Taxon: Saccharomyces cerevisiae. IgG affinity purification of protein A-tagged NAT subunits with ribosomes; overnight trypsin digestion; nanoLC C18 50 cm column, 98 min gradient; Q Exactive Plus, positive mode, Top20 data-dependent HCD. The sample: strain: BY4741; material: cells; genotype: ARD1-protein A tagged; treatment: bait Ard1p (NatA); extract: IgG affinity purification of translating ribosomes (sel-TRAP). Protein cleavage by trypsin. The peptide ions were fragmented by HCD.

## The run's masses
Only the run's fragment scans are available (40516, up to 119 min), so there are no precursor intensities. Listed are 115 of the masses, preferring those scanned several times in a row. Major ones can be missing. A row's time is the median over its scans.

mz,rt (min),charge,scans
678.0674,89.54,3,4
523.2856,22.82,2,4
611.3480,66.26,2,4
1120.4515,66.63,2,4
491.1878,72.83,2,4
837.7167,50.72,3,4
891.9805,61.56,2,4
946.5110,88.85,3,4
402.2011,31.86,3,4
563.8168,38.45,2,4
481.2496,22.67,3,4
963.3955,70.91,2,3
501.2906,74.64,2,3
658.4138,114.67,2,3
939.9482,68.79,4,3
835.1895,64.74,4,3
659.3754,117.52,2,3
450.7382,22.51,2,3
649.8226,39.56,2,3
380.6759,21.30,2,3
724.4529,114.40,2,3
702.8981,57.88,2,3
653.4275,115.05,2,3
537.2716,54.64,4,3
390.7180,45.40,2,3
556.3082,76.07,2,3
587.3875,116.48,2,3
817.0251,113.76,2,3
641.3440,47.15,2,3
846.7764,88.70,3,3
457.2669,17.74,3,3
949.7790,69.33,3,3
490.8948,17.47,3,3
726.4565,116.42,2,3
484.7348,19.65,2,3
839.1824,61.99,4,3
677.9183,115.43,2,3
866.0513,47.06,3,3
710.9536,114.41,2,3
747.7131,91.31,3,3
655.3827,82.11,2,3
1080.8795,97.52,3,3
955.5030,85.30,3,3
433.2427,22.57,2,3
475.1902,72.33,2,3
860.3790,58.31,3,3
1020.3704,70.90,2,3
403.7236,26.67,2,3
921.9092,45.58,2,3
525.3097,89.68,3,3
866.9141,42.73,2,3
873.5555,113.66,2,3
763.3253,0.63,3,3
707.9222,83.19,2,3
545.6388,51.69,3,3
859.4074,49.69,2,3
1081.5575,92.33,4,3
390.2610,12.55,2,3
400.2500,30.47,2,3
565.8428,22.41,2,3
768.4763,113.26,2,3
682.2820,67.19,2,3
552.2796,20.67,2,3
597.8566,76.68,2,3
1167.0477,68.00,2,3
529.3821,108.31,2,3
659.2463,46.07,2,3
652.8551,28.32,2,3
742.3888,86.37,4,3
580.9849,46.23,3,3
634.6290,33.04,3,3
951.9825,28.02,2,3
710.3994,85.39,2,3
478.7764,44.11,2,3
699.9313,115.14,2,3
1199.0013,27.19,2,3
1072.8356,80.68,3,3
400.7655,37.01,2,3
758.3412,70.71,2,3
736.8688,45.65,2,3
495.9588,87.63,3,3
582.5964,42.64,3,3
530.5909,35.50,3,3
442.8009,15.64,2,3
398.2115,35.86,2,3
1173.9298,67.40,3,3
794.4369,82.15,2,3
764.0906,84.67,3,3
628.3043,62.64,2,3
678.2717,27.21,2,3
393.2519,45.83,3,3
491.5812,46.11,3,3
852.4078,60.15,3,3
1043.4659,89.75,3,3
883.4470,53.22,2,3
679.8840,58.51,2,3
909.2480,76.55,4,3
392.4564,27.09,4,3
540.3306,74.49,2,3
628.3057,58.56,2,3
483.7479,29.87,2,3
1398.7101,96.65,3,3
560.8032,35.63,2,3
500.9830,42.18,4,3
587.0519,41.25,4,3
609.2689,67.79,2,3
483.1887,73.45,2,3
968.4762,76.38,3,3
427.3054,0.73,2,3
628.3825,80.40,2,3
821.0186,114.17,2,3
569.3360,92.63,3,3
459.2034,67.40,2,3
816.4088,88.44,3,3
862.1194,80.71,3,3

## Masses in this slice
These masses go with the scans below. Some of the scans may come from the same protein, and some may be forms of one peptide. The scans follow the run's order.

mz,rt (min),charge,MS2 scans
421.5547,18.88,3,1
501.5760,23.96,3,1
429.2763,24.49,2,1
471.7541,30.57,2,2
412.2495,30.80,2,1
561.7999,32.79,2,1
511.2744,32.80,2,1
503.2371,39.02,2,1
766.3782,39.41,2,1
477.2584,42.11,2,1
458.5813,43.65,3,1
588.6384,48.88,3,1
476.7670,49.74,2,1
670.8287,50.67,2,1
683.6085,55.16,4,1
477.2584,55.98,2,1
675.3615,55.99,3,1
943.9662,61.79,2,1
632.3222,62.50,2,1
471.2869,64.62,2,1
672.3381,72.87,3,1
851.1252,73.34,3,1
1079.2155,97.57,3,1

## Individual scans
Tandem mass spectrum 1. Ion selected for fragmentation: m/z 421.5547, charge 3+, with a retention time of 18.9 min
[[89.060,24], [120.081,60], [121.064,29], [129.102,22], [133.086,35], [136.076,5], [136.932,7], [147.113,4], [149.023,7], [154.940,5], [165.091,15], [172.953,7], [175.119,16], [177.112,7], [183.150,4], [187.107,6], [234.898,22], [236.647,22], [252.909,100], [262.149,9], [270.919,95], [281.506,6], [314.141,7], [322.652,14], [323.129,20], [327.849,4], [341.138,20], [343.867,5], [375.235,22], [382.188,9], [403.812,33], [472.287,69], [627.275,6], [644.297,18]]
Annotated peaks:
| m/z | ion |
|---|---|
| 120.081 | imm F |
| 175.119 | y1 |
| 236.647 | y4²⁺ |
| 262.149 | y2 |
| 314.141 | b5-NH3²⁺ |
| 322.652 | b5²⁺ |
| 375.235 | y3 |
| 472.287 | y4 |
| 627.275 | b5-NH3 |
| 644.297 | b5 |
Best hit: KRDEDFPLSR (0.99)

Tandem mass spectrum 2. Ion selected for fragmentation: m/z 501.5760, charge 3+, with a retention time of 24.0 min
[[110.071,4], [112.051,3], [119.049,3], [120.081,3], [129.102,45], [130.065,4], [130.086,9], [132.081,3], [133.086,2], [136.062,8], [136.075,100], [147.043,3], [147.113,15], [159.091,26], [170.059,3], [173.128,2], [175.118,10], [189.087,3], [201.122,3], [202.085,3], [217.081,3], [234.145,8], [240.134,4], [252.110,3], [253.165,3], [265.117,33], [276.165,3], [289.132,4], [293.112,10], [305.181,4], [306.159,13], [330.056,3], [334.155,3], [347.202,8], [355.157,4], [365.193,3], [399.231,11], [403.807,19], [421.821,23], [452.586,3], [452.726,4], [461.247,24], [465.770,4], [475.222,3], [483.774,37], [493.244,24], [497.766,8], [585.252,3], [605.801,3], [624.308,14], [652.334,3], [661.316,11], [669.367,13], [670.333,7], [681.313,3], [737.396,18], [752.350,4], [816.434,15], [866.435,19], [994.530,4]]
Annotated peaks:
| m/z | ion |
|---|---|
| 136.075 | imm Y |
| 175.118 | y1 |
| 189.087 | int ES-CO |
| 217.081 | int ES |
| 265.117 | a2 |
| 276.165 | y2 |
| 293.112 | b2 |
| 347.202 | y3 |
| 461.247 | y4 |
| 497.766 | y8²⁺ |
| 605.801 | y10²⁺ |
| 624.308 | y5 |
| 661.316 | y11-H2O²⁺ |
| 670.333 | y11²⁺ |
| 737.396 | y6 |
| 866.435 | y7 |
| 994.530 | y8 |
Best hit: YESEKELYNATR (0.99)

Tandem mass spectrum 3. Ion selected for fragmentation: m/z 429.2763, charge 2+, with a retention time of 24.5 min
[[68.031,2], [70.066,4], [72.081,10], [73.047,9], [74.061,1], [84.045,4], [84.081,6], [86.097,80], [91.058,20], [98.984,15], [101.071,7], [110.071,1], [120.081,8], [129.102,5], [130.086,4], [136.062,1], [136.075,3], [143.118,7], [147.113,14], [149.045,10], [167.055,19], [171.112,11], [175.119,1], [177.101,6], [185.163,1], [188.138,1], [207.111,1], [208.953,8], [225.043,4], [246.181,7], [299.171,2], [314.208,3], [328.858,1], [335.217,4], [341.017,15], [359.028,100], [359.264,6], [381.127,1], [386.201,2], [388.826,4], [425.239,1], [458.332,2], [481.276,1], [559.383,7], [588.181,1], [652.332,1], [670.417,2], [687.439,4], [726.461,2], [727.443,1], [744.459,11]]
Annotated peaks:
| m/z | ion |
|---|---|
| 72.081 | imm V |
| 74.061 | imm T |
| 84.045 | imm Q-NH3 |
| 84.081 | imm K-NH3 |
| 86.097 | imm L/I |
| 101.071 | imm Q |
| 129.102 | y1-H2O |
| 130.086 | y1-NH3 |
| 143.118 | a2 |
| 147.113 | y1 |
| 171.112 | b2 |
| 246.181 | y2 |
| 299.171 | b3 |
| 314.208 | int TVI |
| 335.217 | y6-H2O²⁺ |
| 359.264 | y3 |
| 386.201 | int GQTV |
| 458.332 | y4 |
| 481.276 | b5-H2O |
| 559.383 | y5 |
| 670.417 | y6-NH3 |
| 687.439 | y6 |
| 744.459 | y7 |
Best hit: LGQTVIVK (0.99)

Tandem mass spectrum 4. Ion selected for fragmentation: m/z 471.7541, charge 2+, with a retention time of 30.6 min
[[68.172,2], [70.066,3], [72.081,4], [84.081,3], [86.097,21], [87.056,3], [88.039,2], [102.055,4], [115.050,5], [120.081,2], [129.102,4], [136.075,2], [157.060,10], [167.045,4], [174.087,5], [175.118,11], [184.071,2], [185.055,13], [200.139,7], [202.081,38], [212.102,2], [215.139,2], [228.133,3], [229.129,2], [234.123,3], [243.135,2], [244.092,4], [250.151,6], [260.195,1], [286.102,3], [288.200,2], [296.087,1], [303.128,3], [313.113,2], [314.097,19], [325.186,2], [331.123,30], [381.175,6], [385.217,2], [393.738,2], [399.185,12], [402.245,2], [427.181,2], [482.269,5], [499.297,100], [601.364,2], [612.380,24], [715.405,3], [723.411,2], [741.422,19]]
Annotated peaks:
| m/z | ion |
|---|---|
| 70.066 | imm P |
| 86.097 | imm L/I |
| 87.056 | imm N |
| 102.055 | imm E |
| 174.087 | a2 |
| 175.118 | y1 |
| 184.071 | b2-H2O |
| 185.055 | b2-NH3 |
| 200.139 | int NL-CO |
| 202.081 | b2 |
| 212.102 | int PN |
| 215.139 | int EL-CO |
| 228.133 | int NL |
| 243.135 | int EL |
| 244.092 | int NE |
| 250.151 | y4²⁺ |
| 288.200 | y2 |
| 303.128 | a3 |
| 313.113 | b3-H2O |
| 314.097 | b3-NH3 |
| 325.186 | int LPN |
| 331.123 | b3 |
| 385.217 | y3-NH3 |
| 402.245 | y3 |
| 427.181 | b4-NH3 |
| 482.269 | y4-NH3 |
| 499.297 | y4 |
| 612.380 | y5 |
| 723.411 | y6-H2O |
| 741.422 | y6 |
Best hit: SNELPNLR (0.99)

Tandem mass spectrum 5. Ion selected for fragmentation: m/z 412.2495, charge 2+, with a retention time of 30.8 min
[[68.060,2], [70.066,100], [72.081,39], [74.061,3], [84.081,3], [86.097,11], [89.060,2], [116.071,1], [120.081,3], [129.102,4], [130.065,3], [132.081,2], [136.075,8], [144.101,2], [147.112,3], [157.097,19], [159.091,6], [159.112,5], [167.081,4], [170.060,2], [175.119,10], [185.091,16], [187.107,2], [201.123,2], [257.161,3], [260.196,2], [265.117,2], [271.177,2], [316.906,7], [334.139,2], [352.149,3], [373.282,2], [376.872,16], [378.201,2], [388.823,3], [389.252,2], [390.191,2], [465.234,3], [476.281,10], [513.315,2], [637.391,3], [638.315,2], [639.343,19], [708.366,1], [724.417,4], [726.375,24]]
Annotated peaks:
| m/z | ion |
|---|---|
| 72.081 | imm V |
| 74.061 | imm T |
| 84.081 | imm K-NH3 |
| 86.097 | imm L/I |
| 129.102 | y1-H2O |
| 136.075 | imm Y |
| 147.112 | y1 |
| 159.112 | a2 |
| 187.107 | b2 |
| 260.196 | y2 |
| 334.139 | int STY-H2O |
| 352.149 | int STY |
| 373.282 | y3 |
| 378.201 | int TYL |
| 465.234 | int STYL |
| 637.391 | y5 |
| 724.417 | y6 |
Best hit: VSTYLIK (0.95)

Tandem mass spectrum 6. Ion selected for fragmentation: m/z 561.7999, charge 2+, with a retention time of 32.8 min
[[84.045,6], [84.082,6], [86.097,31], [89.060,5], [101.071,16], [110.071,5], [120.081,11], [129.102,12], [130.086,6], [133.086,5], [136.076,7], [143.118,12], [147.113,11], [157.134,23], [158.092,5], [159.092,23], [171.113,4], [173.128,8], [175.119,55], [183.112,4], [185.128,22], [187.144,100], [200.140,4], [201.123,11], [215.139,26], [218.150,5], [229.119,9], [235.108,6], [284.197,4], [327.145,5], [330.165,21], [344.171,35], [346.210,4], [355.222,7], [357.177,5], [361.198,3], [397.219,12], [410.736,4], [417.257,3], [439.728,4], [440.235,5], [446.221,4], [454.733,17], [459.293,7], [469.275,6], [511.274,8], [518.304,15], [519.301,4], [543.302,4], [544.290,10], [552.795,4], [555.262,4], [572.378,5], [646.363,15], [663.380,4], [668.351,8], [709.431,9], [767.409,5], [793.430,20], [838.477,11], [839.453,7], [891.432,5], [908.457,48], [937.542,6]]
Annotated peaks:
| m/z | ion |
|---|---|
| 84.045 | imm Q-NH3 |
| 84.082 | imm K-NH3 |
| 86.097 | imm L/I |
| 101.071 | imm Q |
| 120.081 | imm F |
| 158.092 | y1-NH3 |
| 175.119 | y1 |
| 187.144 | a2 |
| 201.123 | int LD-CO |
| 215.139 | b2 |
| 229.119 | int LD |
| 330.165 | b3 |
| 397.219 | y6²⁺ |
| 417.257 | y3 |
| 446.221 | y7-NH3²⁺ |
| 454.733 | y7²⁺ |
| 511.274 | y8²⁺ |
| 518.304 | y4 |
| 552.795 | prec-H2O²⁺ |
| 646.363 | y5 |
| 793.430 | y6 |
| 891.432 | y7-NH3 |
| 908.457 | y7 |
Best hit: TLDFQTNKR (0.99)

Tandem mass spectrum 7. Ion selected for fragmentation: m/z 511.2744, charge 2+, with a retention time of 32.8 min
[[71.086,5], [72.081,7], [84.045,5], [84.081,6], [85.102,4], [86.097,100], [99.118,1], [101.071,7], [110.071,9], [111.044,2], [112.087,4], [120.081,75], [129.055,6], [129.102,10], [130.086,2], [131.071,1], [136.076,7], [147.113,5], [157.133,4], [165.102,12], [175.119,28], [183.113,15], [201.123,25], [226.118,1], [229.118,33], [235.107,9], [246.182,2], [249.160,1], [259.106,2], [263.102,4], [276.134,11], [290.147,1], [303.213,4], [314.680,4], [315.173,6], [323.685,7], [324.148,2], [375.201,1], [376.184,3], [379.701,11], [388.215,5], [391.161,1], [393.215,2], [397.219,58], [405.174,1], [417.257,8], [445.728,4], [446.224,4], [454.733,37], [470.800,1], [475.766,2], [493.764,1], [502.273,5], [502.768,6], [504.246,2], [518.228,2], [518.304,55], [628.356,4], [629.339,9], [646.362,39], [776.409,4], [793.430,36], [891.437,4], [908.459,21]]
Against scan 6, the neutral mass is about 101.05 Da lighter. The peaks in common include that scan's y1, y3, y4, y5, y6, y6²⁺, y7 and y7²⁺. Moved by the same mass: scan 6's b3 to 229.118 (b2 here).
Annotated peaks:
| m/z | ion |
|---|---|
| 84.045 | imm Q-NH3 |
| 84.081 | imm K-NH3 |
| 86.097 | imm L/I |
| 101.071 | imm Q |
| 112.087 | imm R-NH3 |
| 120.081 | imm F |
| 175.119 | y1 |
| 201.123 | a2 |
| 229.118 | b2 |
| 235.107 | int DF-CO |
| 263.102 | int DF |
| 276.134 | int FQ |
| 303.213 | y2 |
| 314.680 | y5-H2O²⁺ |
| 315.173 | y5-NH3²⁺ |
| 323.685 | y5²⁺ |
| 376.184 | b3 |
| 388.215 | y6-H2O²⁺ |
| 391.161 | int DFQ |
| 397.219 | y6²⁺ |
| 417.257 | y3 |
| 445.728 | y7-H2O²⁺ |
| 446.224 | y7-NH3²⁺ |
| 454.733 | y7²⁺ |
| 502.273 | prec-H2O²⁺ |
| 504.246 | b4 |
| 518.304 | y4 |
| 628.356 | y5-H2O |
| 629.339 | y5-NH3 |
| 646.362 | y5 |
| 776.409 | y6-NH3 |
| 793.430 | y6 |
| 891.437 | y7-NH3 |
| 908.459 | y7 |
Best hit: LDFQTNKR (0.99)

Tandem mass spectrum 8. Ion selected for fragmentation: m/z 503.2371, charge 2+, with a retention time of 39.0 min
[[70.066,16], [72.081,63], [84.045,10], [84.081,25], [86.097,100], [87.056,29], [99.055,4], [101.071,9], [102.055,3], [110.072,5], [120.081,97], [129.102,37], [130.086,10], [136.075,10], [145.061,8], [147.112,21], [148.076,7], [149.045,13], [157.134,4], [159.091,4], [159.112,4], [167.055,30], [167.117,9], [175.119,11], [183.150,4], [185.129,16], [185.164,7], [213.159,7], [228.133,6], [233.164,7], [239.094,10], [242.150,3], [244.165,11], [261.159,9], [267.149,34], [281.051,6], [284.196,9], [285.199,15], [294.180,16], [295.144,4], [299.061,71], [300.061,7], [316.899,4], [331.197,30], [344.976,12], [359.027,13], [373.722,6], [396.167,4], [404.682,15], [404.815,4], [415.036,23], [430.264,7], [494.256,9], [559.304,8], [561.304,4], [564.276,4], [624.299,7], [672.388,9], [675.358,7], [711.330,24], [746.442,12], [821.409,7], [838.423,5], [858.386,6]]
Annotated peaks:
| m/z | ion |
|---|---|
| 84.081 | imm K-NH3 |
| 120.081 | imm F |
| 129.102 | y1-H2O |
| 130.086 | y1-NH3 |
| 147.112 | y1 |
| 267.149 | a2 |
| 294.180 | y2 |
| 295.144 | b2 |
| 624.299 | y6 |
| 711.330 | y7 |
| 858.386 | y8 |
Best hit: FFSSGADFK (0.99)

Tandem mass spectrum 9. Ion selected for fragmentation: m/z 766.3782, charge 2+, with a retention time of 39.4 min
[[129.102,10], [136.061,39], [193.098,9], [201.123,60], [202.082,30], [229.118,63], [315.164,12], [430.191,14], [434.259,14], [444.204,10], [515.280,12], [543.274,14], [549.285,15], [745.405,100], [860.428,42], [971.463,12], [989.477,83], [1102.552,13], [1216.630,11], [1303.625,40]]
Annotated peaks:
| m/z | ion |
|---|---|
| 129.102 | y1-H2O |
| 201.123 | a2 |
| 202.082 | int SN |
| 229.118 | b2 |
| 315.164 | int SNI |
| 430.191 | b4 |
| 434.259 | y4 |
| 444.204 | int ESNI |
| 515.280 | a5 |
| 543.274 | b5 |
| 549.285 | y5 |
| 745.405 | y7 |
| 860.428 | y8 |
| 971.463 | y9-H2O |
| 989.477 | y9 |
| 1102.552 | y10 |
| 1303.625 | y12 |
Best hit: VESNIEDPVDSSIK (0.99)

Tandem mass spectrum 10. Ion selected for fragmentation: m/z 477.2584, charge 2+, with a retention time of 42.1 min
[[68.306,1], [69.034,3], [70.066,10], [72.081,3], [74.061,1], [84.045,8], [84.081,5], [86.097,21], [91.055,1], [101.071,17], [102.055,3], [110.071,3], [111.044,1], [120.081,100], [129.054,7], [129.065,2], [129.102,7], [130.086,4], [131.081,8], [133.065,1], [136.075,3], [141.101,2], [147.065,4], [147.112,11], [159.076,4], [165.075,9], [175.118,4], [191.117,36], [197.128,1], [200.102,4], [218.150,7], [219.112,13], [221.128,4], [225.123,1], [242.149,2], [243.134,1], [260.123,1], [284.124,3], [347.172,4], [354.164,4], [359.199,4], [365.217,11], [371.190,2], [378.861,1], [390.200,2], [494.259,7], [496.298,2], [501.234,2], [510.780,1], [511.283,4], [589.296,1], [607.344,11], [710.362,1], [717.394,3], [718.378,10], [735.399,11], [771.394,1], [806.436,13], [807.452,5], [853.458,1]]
Annotated peaks:
| m/z | ion |
|---|---|
| 84.045 | imm E-H2O |
| 84.081 | imm K-NH3 |
| 86.097 | imm L/I |
| 101.071 | imm Q |
| 102.055 | imm E |
| 120.081 | imm F |
| 129.102 | y1-H2O |
| 130.086 | y1-NH3 |
| 147.112 | y1 |
| 191.117 | a2 |
| 200.102 | int AQ |
| 218.150 | y2 |
| 219.112 | b2 |
| 225.123 | int LE-H2O |
| 242.149 | int QL |
| 243.134 | int LE |
| 347.172 | b3 |
| 359.199 | y6-H2O²⁺ |
| 365.217 | y3 |
| 371.190 | int QLE |
| 390.200 | int LEF |
| 494.259 | y4 |
| 589.296 | b5 |
| 607.344 | y5 |
| 717.394 | y6-H2O |
| 718.378 | y6-NH3 |
| 735.399 | y6 |
| 806.436 | y7 |
Best hit: FAQLEFAK (0.99)

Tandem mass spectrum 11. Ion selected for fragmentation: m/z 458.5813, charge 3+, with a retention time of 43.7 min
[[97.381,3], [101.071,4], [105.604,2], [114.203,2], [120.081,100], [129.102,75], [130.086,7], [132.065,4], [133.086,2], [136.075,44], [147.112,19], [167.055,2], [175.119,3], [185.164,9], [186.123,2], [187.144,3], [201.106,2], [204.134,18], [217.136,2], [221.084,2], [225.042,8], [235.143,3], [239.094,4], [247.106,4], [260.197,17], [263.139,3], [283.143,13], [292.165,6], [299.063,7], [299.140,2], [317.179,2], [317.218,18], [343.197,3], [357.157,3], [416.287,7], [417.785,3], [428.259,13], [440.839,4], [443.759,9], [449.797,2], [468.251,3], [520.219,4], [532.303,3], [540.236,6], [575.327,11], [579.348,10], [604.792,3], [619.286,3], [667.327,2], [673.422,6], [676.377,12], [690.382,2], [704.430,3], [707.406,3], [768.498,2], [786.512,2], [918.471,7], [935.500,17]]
Annotated peaks:
| m/z | ion |
|---|---|
| 101.071 | imm Q |
| 120.081 | imm F |
| 129.102 | y1-H2O |
| 130.086 | y1-NH3 |
| 136.075 | imm Y |
| 147.112 | y1 |
| 186.123 | y2-H2O |
| 204.134 | y2 |
| 235.143 | int YV-CO |
| 263.139 | int YV |
| 283.143 | a2 |
| 292.165 | int YK |
| 317.218 | y3 |
| 357.157 | int PMQ |
| 416.287 | y4 |
| 468.251 | y8²⁺ |
| 520.219 | int PMQY |
| 532.303 | y9²⁺ |
| 579.348 | y5 |
| 619.286 | int PMQYV |
| 667.327 | b5 |
| 690.382 | y6-NH3 |
| 707.406 | y6 |
| 918.471 | y8-NH3 |
| 935.500 | y8 |
Best hit: FYKPMQYVLGK (0.99)

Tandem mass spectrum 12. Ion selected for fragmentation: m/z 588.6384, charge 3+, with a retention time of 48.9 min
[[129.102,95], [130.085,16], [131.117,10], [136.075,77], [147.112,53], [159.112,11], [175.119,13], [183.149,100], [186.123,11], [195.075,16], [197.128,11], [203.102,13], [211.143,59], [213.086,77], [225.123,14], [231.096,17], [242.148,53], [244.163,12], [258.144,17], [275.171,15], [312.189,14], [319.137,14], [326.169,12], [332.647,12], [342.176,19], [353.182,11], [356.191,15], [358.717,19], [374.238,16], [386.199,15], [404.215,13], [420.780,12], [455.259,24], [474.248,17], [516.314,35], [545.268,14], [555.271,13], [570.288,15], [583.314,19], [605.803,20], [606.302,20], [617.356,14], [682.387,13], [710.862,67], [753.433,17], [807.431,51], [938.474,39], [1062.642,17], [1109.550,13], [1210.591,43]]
Annotated peaks:
| m/z | ion |
|---|---|
| 129.102 | y1-H2O |
| 130.085 | y1-NH3 |
| 136.075 | imm Y |
| 147.112 | y1 |
| 203.102 | a2 |
| 213.086 | b2-H2O |
| 231.096 | b2 |
| 312.189 | int TLP |
| 326.169 | b3-H2O |
| 358.717 | y6²⁺ |
| 374.238 | y3 |
| 474.248 | y12³⁺ |
| 555.271 | y9²⁺ |
| 605.803 | y10²⁺ |
| 606.302 | y10²⁺ isotope |
| 617.356 | y5 |
| 710.862 | y12²⁺ |
| 1109.550 | y9 |
| 1210.591 | y10 |
Best hit: ETLPLTYDDVKDLNK (0.99)

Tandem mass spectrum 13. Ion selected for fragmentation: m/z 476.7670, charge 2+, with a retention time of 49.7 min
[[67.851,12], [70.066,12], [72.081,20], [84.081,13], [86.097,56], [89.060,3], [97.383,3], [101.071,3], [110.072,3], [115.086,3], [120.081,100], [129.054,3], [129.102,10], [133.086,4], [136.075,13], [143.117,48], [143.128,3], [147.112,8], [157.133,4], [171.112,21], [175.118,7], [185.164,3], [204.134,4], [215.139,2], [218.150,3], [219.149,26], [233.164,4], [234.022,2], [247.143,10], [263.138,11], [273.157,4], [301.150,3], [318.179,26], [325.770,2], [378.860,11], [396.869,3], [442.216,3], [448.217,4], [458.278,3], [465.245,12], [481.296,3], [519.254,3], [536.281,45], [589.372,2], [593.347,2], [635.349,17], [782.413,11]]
Annotated peaks:
| m/z | ion |
|---|---|
| 72.081 | imm V |
| 84.081 | imm K-NH3 |
| 86.097 | imm L/I |
| 120.081 | imm F |
| 129.102 | y1-H2O |
| 143.117 | a2 |
| 147.112 | y1 |
| 171.112 | b2 |
| 204.134 | y2 |
| 219.149 | int FV-CO |
| 247.143 | int FV |
| 301.150 | y3-NH3 |
| 318.179 | b3 |
| 448.217 | y4-NH3 |
| 465.245 | y4 |
| 519.254 | y5-NH3 |
| 536.281 | y5 |
| 635.349 | b6 |
| 782.413 | y7 |
Best hit: GLFVAFNGK (0.99)

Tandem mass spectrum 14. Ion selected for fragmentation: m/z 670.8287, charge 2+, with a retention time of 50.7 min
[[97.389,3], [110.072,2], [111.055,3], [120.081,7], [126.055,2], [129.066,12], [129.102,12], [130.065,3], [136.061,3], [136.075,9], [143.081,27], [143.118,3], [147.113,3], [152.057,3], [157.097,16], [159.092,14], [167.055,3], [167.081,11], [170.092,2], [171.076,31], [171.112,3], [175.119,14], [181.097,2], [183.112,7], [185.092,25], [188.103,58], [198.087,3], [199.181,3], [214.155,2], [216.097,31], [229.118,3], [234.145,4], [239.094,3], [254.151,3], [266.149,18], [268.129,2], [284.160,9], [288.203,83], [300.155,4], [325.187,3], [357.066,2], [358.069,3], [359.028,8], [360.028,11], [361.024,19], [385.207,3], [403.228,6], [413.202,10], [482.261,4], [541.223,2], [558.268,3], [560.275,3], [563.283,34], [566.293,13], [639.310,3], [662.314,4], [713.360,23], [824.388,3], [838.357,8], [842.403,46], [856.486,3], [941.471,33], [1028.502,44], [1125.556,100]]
Annotated peaks:
| m/z | ion |
|---|---|
| 120.081 | imm F |
| 136.075 | imm Y |
| 157.097 | int PS-CO |
| 167.081 | int PS-H2O |
| 175.119 | y1 |
| 185.092 | int PS |
| 188.103 | a2 |
| 198.087 | b2-H2O |
| 216.097 | b2 |
| 229.118 | int VE |
| 266.149 | int PSV-H2O |
| 284.160 | int PSV |
| 288.203 | y2 |
| 385.207 | int TPSV |
| 403.228 | y3 |
| 413.202 | int PSVE |
| 560.275 | int PSVEF |
| 563.283 | y9²⁺ |
| 566.293 | y4 |
| 662.314 | prec-NH3²⁺ |
| 713.360 | y5 |
| 824.388 | y6-H2O |
| 842.403 | y6 |
| 941.471 | y7 |
| 1028.502 | y8 |
| 1125.556 | y9 |
Best hit: NTPSVEFYDLR (0.99)

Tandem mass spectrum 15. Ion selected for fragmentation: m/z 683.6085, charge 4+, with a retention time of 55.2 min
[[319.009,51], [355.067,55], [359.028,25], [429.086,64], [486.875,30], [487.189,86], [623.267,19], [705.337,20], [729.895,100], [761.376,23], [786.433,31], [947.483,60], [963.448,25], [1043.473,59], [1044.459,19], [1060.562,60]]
Annotated peaks:
| m/z | ion |
|---|---|
| 729.895 | y13²⁺ |
| 761.376 | y6 |
| 786.433 | y14²⁺ |
| 947.483 | y8 |
| 1043.473 | b9-H2O |
| 1044.459 | b9-NH3 |
| 1060.562 | y9 |
Best hit: EAFEDKINNVIPTTVLSVDEQNKK (0.60) or none of these (0.40)

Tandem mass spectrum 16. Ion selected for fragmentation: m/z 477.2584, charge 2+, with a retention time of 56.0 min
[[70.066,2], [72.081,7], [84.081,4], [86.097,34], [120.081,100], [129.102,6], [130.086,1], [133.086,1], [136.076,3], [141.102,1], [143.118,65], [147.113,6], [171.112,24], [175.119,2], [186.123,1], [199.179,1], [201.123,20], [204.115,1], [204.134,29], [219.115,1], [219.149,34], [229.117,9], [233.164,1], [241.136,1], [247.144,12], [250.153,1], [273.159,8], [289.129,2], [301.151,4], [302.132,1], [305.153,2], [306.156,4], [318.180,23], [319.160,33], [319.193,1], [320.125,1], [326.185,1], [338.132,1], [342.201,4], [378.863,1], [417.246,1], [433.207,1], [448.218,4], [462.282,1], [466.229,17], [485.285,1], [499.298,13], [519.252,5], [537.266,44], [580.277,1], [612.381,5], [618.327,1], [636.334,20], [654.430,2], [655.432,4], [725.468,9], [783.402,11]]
Against scan 13, this peptide measures about 0.98 Da heavier. The peaks in common include scan 13's b2, b3, y1 and y2. Shifted by that mass: scan 13's y4 to 466.229, y5 to 537.266, y7 to 783.402.
Annotated peaks:
| m/z | ion |
|---|---|
| 72.081 | imm V |
| 84.081 | imm K-NH3 |
| 86.097 | imm L/I |
| 120.081 | imm F |
| 129.102 | y1-H2O |
| 130.086 | y1-NH3 |
| 143.118 | a2 |
| 147.113 | y1 |
| 171.112 | b2 |
| 186.123 | y2-H2O |
| 204.134 | y2 |
| 219.115 | int AF |
| 219.149 | int FV-CO |
| 247.144 | int FV |
| 301.151 | y3-H2O |
| 302.132 | y3-NH3 |
| 318.180 | b3 |
| 319.160 | y3 |
| 320.125 | int FN(deam)G |
| 417.246 | b4 |
| 433.207 | int VAFN(deam) |
| 448.218 | y4-H2O |
| 466.229 | y4 |
| 537.266 | y5 |
| 636.334 | y6 |
| 783.402 | y7 |
Best hit: GLFVAFN(deam)GK (0.99)

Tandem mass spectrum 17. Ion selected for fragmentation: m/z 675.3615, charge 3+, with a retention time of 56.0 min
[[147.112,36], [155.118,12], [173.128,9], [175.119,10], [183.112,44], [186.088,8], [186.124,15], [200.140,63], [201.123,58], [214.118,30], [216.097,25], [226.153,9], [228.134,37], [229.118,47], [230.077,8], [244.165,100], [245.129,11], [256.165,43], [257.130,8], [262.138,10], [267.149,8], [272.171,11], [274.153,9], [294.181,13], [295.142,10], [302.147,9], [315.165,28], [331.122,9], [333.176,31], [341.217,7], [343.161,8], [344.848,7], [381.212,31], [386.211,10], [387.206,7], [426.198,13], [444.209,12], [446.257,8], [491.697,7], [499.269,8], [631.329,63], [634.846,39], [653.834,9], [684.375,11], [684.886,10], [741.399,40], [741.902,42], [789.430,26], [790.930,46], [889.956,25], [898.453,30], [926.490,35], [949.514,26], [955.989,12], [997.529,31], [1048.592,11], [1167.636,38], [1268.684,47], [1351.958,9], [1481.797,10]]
Annotated peaks:
| m/z | ion |
|---|---|
| 147.112 | y1 |
| 186.124 | int VN-CO |
| 201.123 | a2 |
| 214.118 | int VN |
| 216.097 | int NT |
| 229.118 | b2 |
| 230.077 | int DN |
| 262.138 | y2 |
| 315.165 | a3 |
| 331.122 | int DNT |
| 333.176 | y3 |
| 343.161 | b3 |
| 386.211 | y7-H2O²⁺ |
| 426.198 | b4-H2O |
| 444.209 | b4 |
| 446.257 | y4 |
| 499.269 | y9²⁺ |
| 634.846 | y12²⁺ |
| 684.375 | y13²⁺ |
| 741.399 | y14²⁺ |
| 741.902 | y14²⁺ isotope |
| 789.430 | y7 |
| 790.930 | y15²⁺ |
| 889.956 | y17-NH3²⁺ |
| 926.490 | y8 |
| 955.989 | y18²⁺ |
| 997.529 | y9 |
| 1167.636 | y11 |
| 1268.684 | y12 |
| 1481.797 | y14 |
Best hit: LDNTVNVTGLAHITEIADK (0.99)

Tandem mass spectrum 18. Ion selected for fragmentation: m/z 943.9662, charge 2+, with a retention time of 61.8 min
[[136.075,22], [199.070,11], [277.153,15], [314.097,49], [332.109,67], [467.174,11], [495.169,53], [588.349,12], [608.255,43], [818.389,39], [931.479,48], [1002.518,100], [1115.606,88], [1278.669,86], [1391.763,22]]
Annotated peaks:
| m/z | ion |
|---|---|
| 136.075 | imm Y |
| 277.153 | int YL |
| 314.097 | b3-H2O |
| 332.109 | b3 |
| 467.174 | a4 |
| 495.169 | b4 |
| 588.349 | y5 |
| 608.255 | b5 |
| 818.389 | y7 |
| 931.479 | y8 |
| 1002.518 | y9 |
| 1115.606 | y10 |
| 1278.669 | y11 |
| 1391.763 | y12 |
Best hit: DSEYLYLALDDDRLGK isolated at M+1 (0.99)

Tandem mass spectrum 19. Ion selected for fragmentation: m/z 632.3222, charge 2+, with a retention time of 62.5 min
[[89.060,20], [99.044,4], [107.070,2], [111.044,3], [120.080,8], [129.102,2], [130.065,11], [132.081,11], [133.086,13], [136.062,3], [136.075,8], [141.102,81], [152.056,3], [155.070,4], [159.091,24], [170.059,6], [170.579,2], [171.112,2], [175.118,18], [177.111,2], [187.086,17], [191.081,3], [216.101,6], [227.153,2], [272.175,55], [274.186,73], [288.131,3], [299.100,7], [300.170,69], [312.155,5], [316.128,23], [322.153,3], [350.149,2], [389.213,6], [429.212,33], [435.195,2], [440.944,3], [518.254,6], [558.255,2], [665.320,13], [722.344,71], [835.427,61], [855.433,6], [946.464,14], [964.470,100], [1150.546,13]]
Annotated peaks:
| m/z | ion |
|---|---|
| 120.080 | imm F |
| 159.091 | imm W |
| 171.112 | int IG |
| 175.118 | y1 |
| 272.175 | a2 |
| 274.186 | y2 |
| 288.131 | int WE-CO |
| 300.170 | b2 |
| 316.128 | int WE |
| 389.213 | y3 |
| 429.212 | b3 |
| 518.254 | y4 |
| 665.320 | y5 |
| 722.344 | y6 |
| 835.427 | y7 |
| 946.464 | y8-H2O |
| 964.470 | y8 |
| 1150.546 | y9 |
Best hit: IWEIGFEDVR (0.99)

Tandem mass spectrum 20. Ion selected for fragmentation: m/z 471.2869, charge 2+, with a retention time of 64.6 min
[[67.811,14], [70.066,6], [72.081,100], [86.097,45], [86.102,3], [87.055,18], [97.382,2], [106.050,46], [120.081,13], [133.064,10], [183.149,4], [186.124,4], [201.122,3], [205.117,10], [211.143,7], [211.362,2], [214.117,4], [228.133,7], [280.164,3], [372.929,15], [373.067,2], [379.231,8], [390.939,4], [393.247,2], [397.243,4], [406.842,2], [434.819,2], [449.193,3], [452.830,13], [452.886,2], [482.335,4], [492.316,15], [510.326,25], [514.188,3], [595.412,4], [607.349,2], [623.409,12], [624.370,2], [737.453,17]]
Annotated peaks:
| m/z | ion |
|---|---|
| 70.066 | imm P |
| 72.081 | imm V |
| 86.097 | imm L/I |
| 87.055 | imm N |
| 106.050 | y1 |
| 183.149 | a2 |
| 186.124 | int NV-CO |
| 201.122 | int LS |
| 205.117 | y2 |
| 211.143 | b2 |
| 214.117 | int NV |
| 228.133 | int IN |
| 393.247 | b4-H2O |
| 397.243 | int PLSV |
| 482.335 | a5 |
| 492.316 | b5-H2O |
| 510.326 | b5 |
| 595.412 | a6 |
| 623.409 | b6 |
| 624.370 | int PLSVIN |
| 737.453 | b7 |
Best hit: LPLSVINVS (0.98)

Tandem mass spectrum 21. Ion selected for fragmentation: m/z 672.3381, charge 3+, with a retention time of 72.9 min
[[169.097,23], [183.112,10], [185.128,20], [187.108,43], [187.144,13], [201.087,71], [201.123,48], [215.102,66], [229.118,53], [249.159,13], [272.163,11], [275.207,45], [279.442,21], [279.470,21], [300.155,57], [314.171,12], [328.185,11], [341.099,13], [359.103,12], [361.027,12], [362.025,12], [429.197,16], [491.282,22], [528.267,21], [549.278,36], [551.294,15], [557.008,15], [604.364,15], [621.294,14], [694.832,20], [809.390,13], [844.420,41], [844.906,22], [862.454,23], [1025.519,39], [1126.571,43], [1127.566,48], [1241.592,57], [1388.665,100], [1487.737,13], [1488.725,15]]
Annotated peaks:
| m/z | ion |
|---|---|
| 185.128 | int IA |
| 187.108 | a2 |
| 201.087 | int AE |
| 201.123 | int DI-CO |
| 215.102 | b2 |
| 229.118 | int DI |
| 275.207 | y2 |
| 300.155 | int DIA |
| 314.171 | int IAE |
| 328.185 | b3 |
| 429.197 | int DIAE |
| 491.282 | y4 |
| 528.267 | b5 |
| 604.364 | y5 |
| 621.294 | y10²⁺ |
| 694.832 | y11²⁺ |
| 844.420 | y14²⁺ |
| 862.454 | y7 |
| 1025.519 | y8 |
| 1126.571 | y9 |
| 1127.566 | y9 isotope |
| 1241.592 | y10 |
| 1388.665 | y11 |
| 1487.737 | y12 |
Best hit: VDIAEVFDTYEEITDKK (0.90)

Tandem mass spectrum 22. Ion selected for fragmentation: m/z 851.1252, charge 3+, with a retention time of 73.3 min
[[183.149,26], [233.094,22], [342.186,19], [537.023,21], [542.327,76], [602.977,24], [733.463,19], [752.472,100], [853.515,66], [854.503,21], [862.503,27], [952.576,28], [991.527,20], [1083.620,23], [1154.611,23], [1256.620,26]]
Annotated peaks:
| m/z | ion |
|---|---|
| 342.186 | int PLM |
| 542.327 | y5 |
| 752.472 | y7 |
| 853.515 | y8 |
| 952.576 | y9 |
| 1083.620 | y10 |
| 1256.620 | b11 |
Best hit: LSWNNVNQVSNPLMVTPLPGLQK isolated at M+2 (0.90)

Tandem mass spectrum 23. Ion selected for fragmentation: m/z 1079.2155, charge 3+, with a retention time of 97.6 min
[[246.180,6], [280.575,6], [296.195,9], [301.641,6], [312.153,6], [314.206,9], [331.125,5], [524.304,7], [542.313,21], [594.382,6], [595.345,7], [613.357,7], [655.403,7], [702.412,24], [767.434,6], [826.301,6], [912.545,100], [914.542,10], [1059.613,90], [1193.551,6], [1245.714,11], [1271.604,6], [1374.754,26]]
Annotated peaks:
| m/z | ion |
|---|---|
| 246.180 | y2 |
| 296.195 | b3-H2O |
| 314.206 | b3 |
| 331.125 | int SEN |
| 524.304 | b5-H2O |
| 542.313 | b5 |
| 655.403 | b6 |
| 702.412 | y7 |
| 912.545 | y9 |
| 1059.613 | y10 |
| 1245.714 | y12 |
| 1271.604 | b12 |
| 1374.754 | y13 |
Best hit: ISLLDLADNDSNFSENIESVFPLGSALQVK (0.90)

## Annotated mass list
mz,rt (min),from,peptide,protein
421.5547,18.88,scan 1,KRDEDFPLSR,RRP5
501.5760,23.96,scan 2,YESEKELYNATR,NHP6B
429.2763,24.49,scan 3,LGQTVIVK,RRP5
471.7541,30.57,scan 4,SNELPNLR,RRP5
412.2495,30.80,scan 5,VSTYLIK,EFR3
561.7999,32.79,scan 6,TLDFQTNKR,RPS17B (or a close relative)
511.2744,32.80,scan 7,LDFQTNKR,RPS17B (or a close relative)
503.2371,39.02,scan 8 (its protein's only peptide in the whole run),FFSSGADFK,ECI1 (rests on one peptide)
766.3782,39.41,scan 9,VESNIEDPVDSSIK,RRP5
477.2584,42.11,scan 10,FAQLEFAK,RRP5
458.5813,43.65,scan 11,FYKPMQYVLGK,RRP5
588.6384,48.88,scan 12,ETLPLTYDDVKDLNK,RRP5
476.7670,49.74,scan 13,GLFVAFNGK,RRP5
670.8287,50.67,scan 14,NTPSVEFYDLR,ANP1
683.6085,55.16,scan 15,EAFEDKINNVIPTTVLSVDEQNKK (uncertain),"RRP5, if the peptide is right"
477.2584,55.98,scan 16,GLFVAFN(deam)GK,RRP5
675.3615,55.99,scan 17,LDNTVNVTGLAHITEIADK,RRP5
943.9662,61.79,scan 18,DSEYLYLALDDDRLGK isolated at M+1,RRP5
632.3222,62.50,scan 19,IWEIGFEDVR,ANP1
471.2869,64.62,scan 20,LPLSVINVS,RPS17B (or a close relative)
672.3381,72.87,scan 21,VDIAEVFDTYEEITDKK,RRP5
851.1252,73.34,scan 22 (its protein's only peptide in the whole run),LSWNNVNQVSNPLMVTPLPGLQK isolated at M+2,THP3 (rests on one peptide)
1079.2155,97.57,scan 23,ISLLDLADNDSNFSENIESVFPLGSALQVK,RRP5

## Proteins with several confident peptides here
- Scans 1, 3, 4, 9, 10, 11, 12, 13, 16, 17, 18, 21 and 23: 12 peptides of rRNA biogenesis protein RRP5 (RRP5, Q05022). These scans cover residues 8-17, 198-205, 444-459, 653-660, 779-793, 808-816, 874-887, 922-938, 1030-1059, 1220-1230, 1284-1302 and 1624-1631 of its 1729 residues. Scan 15 may belong here too.
- Scans 6, 7 and 20: 3 peptides of Small ribosomal subunit protein eS17B (RPS17B, P14127). These scans cover residues 25-33 and 117-125 of its 136 residues. Each could also come from a close relative.
- Scans 14 and 19: 2 peptides of Mannan polymerase II complex ANP1 subunit (ANP1, P32629). These scans cover residues 58-68 and 389-398 of its 500 residues.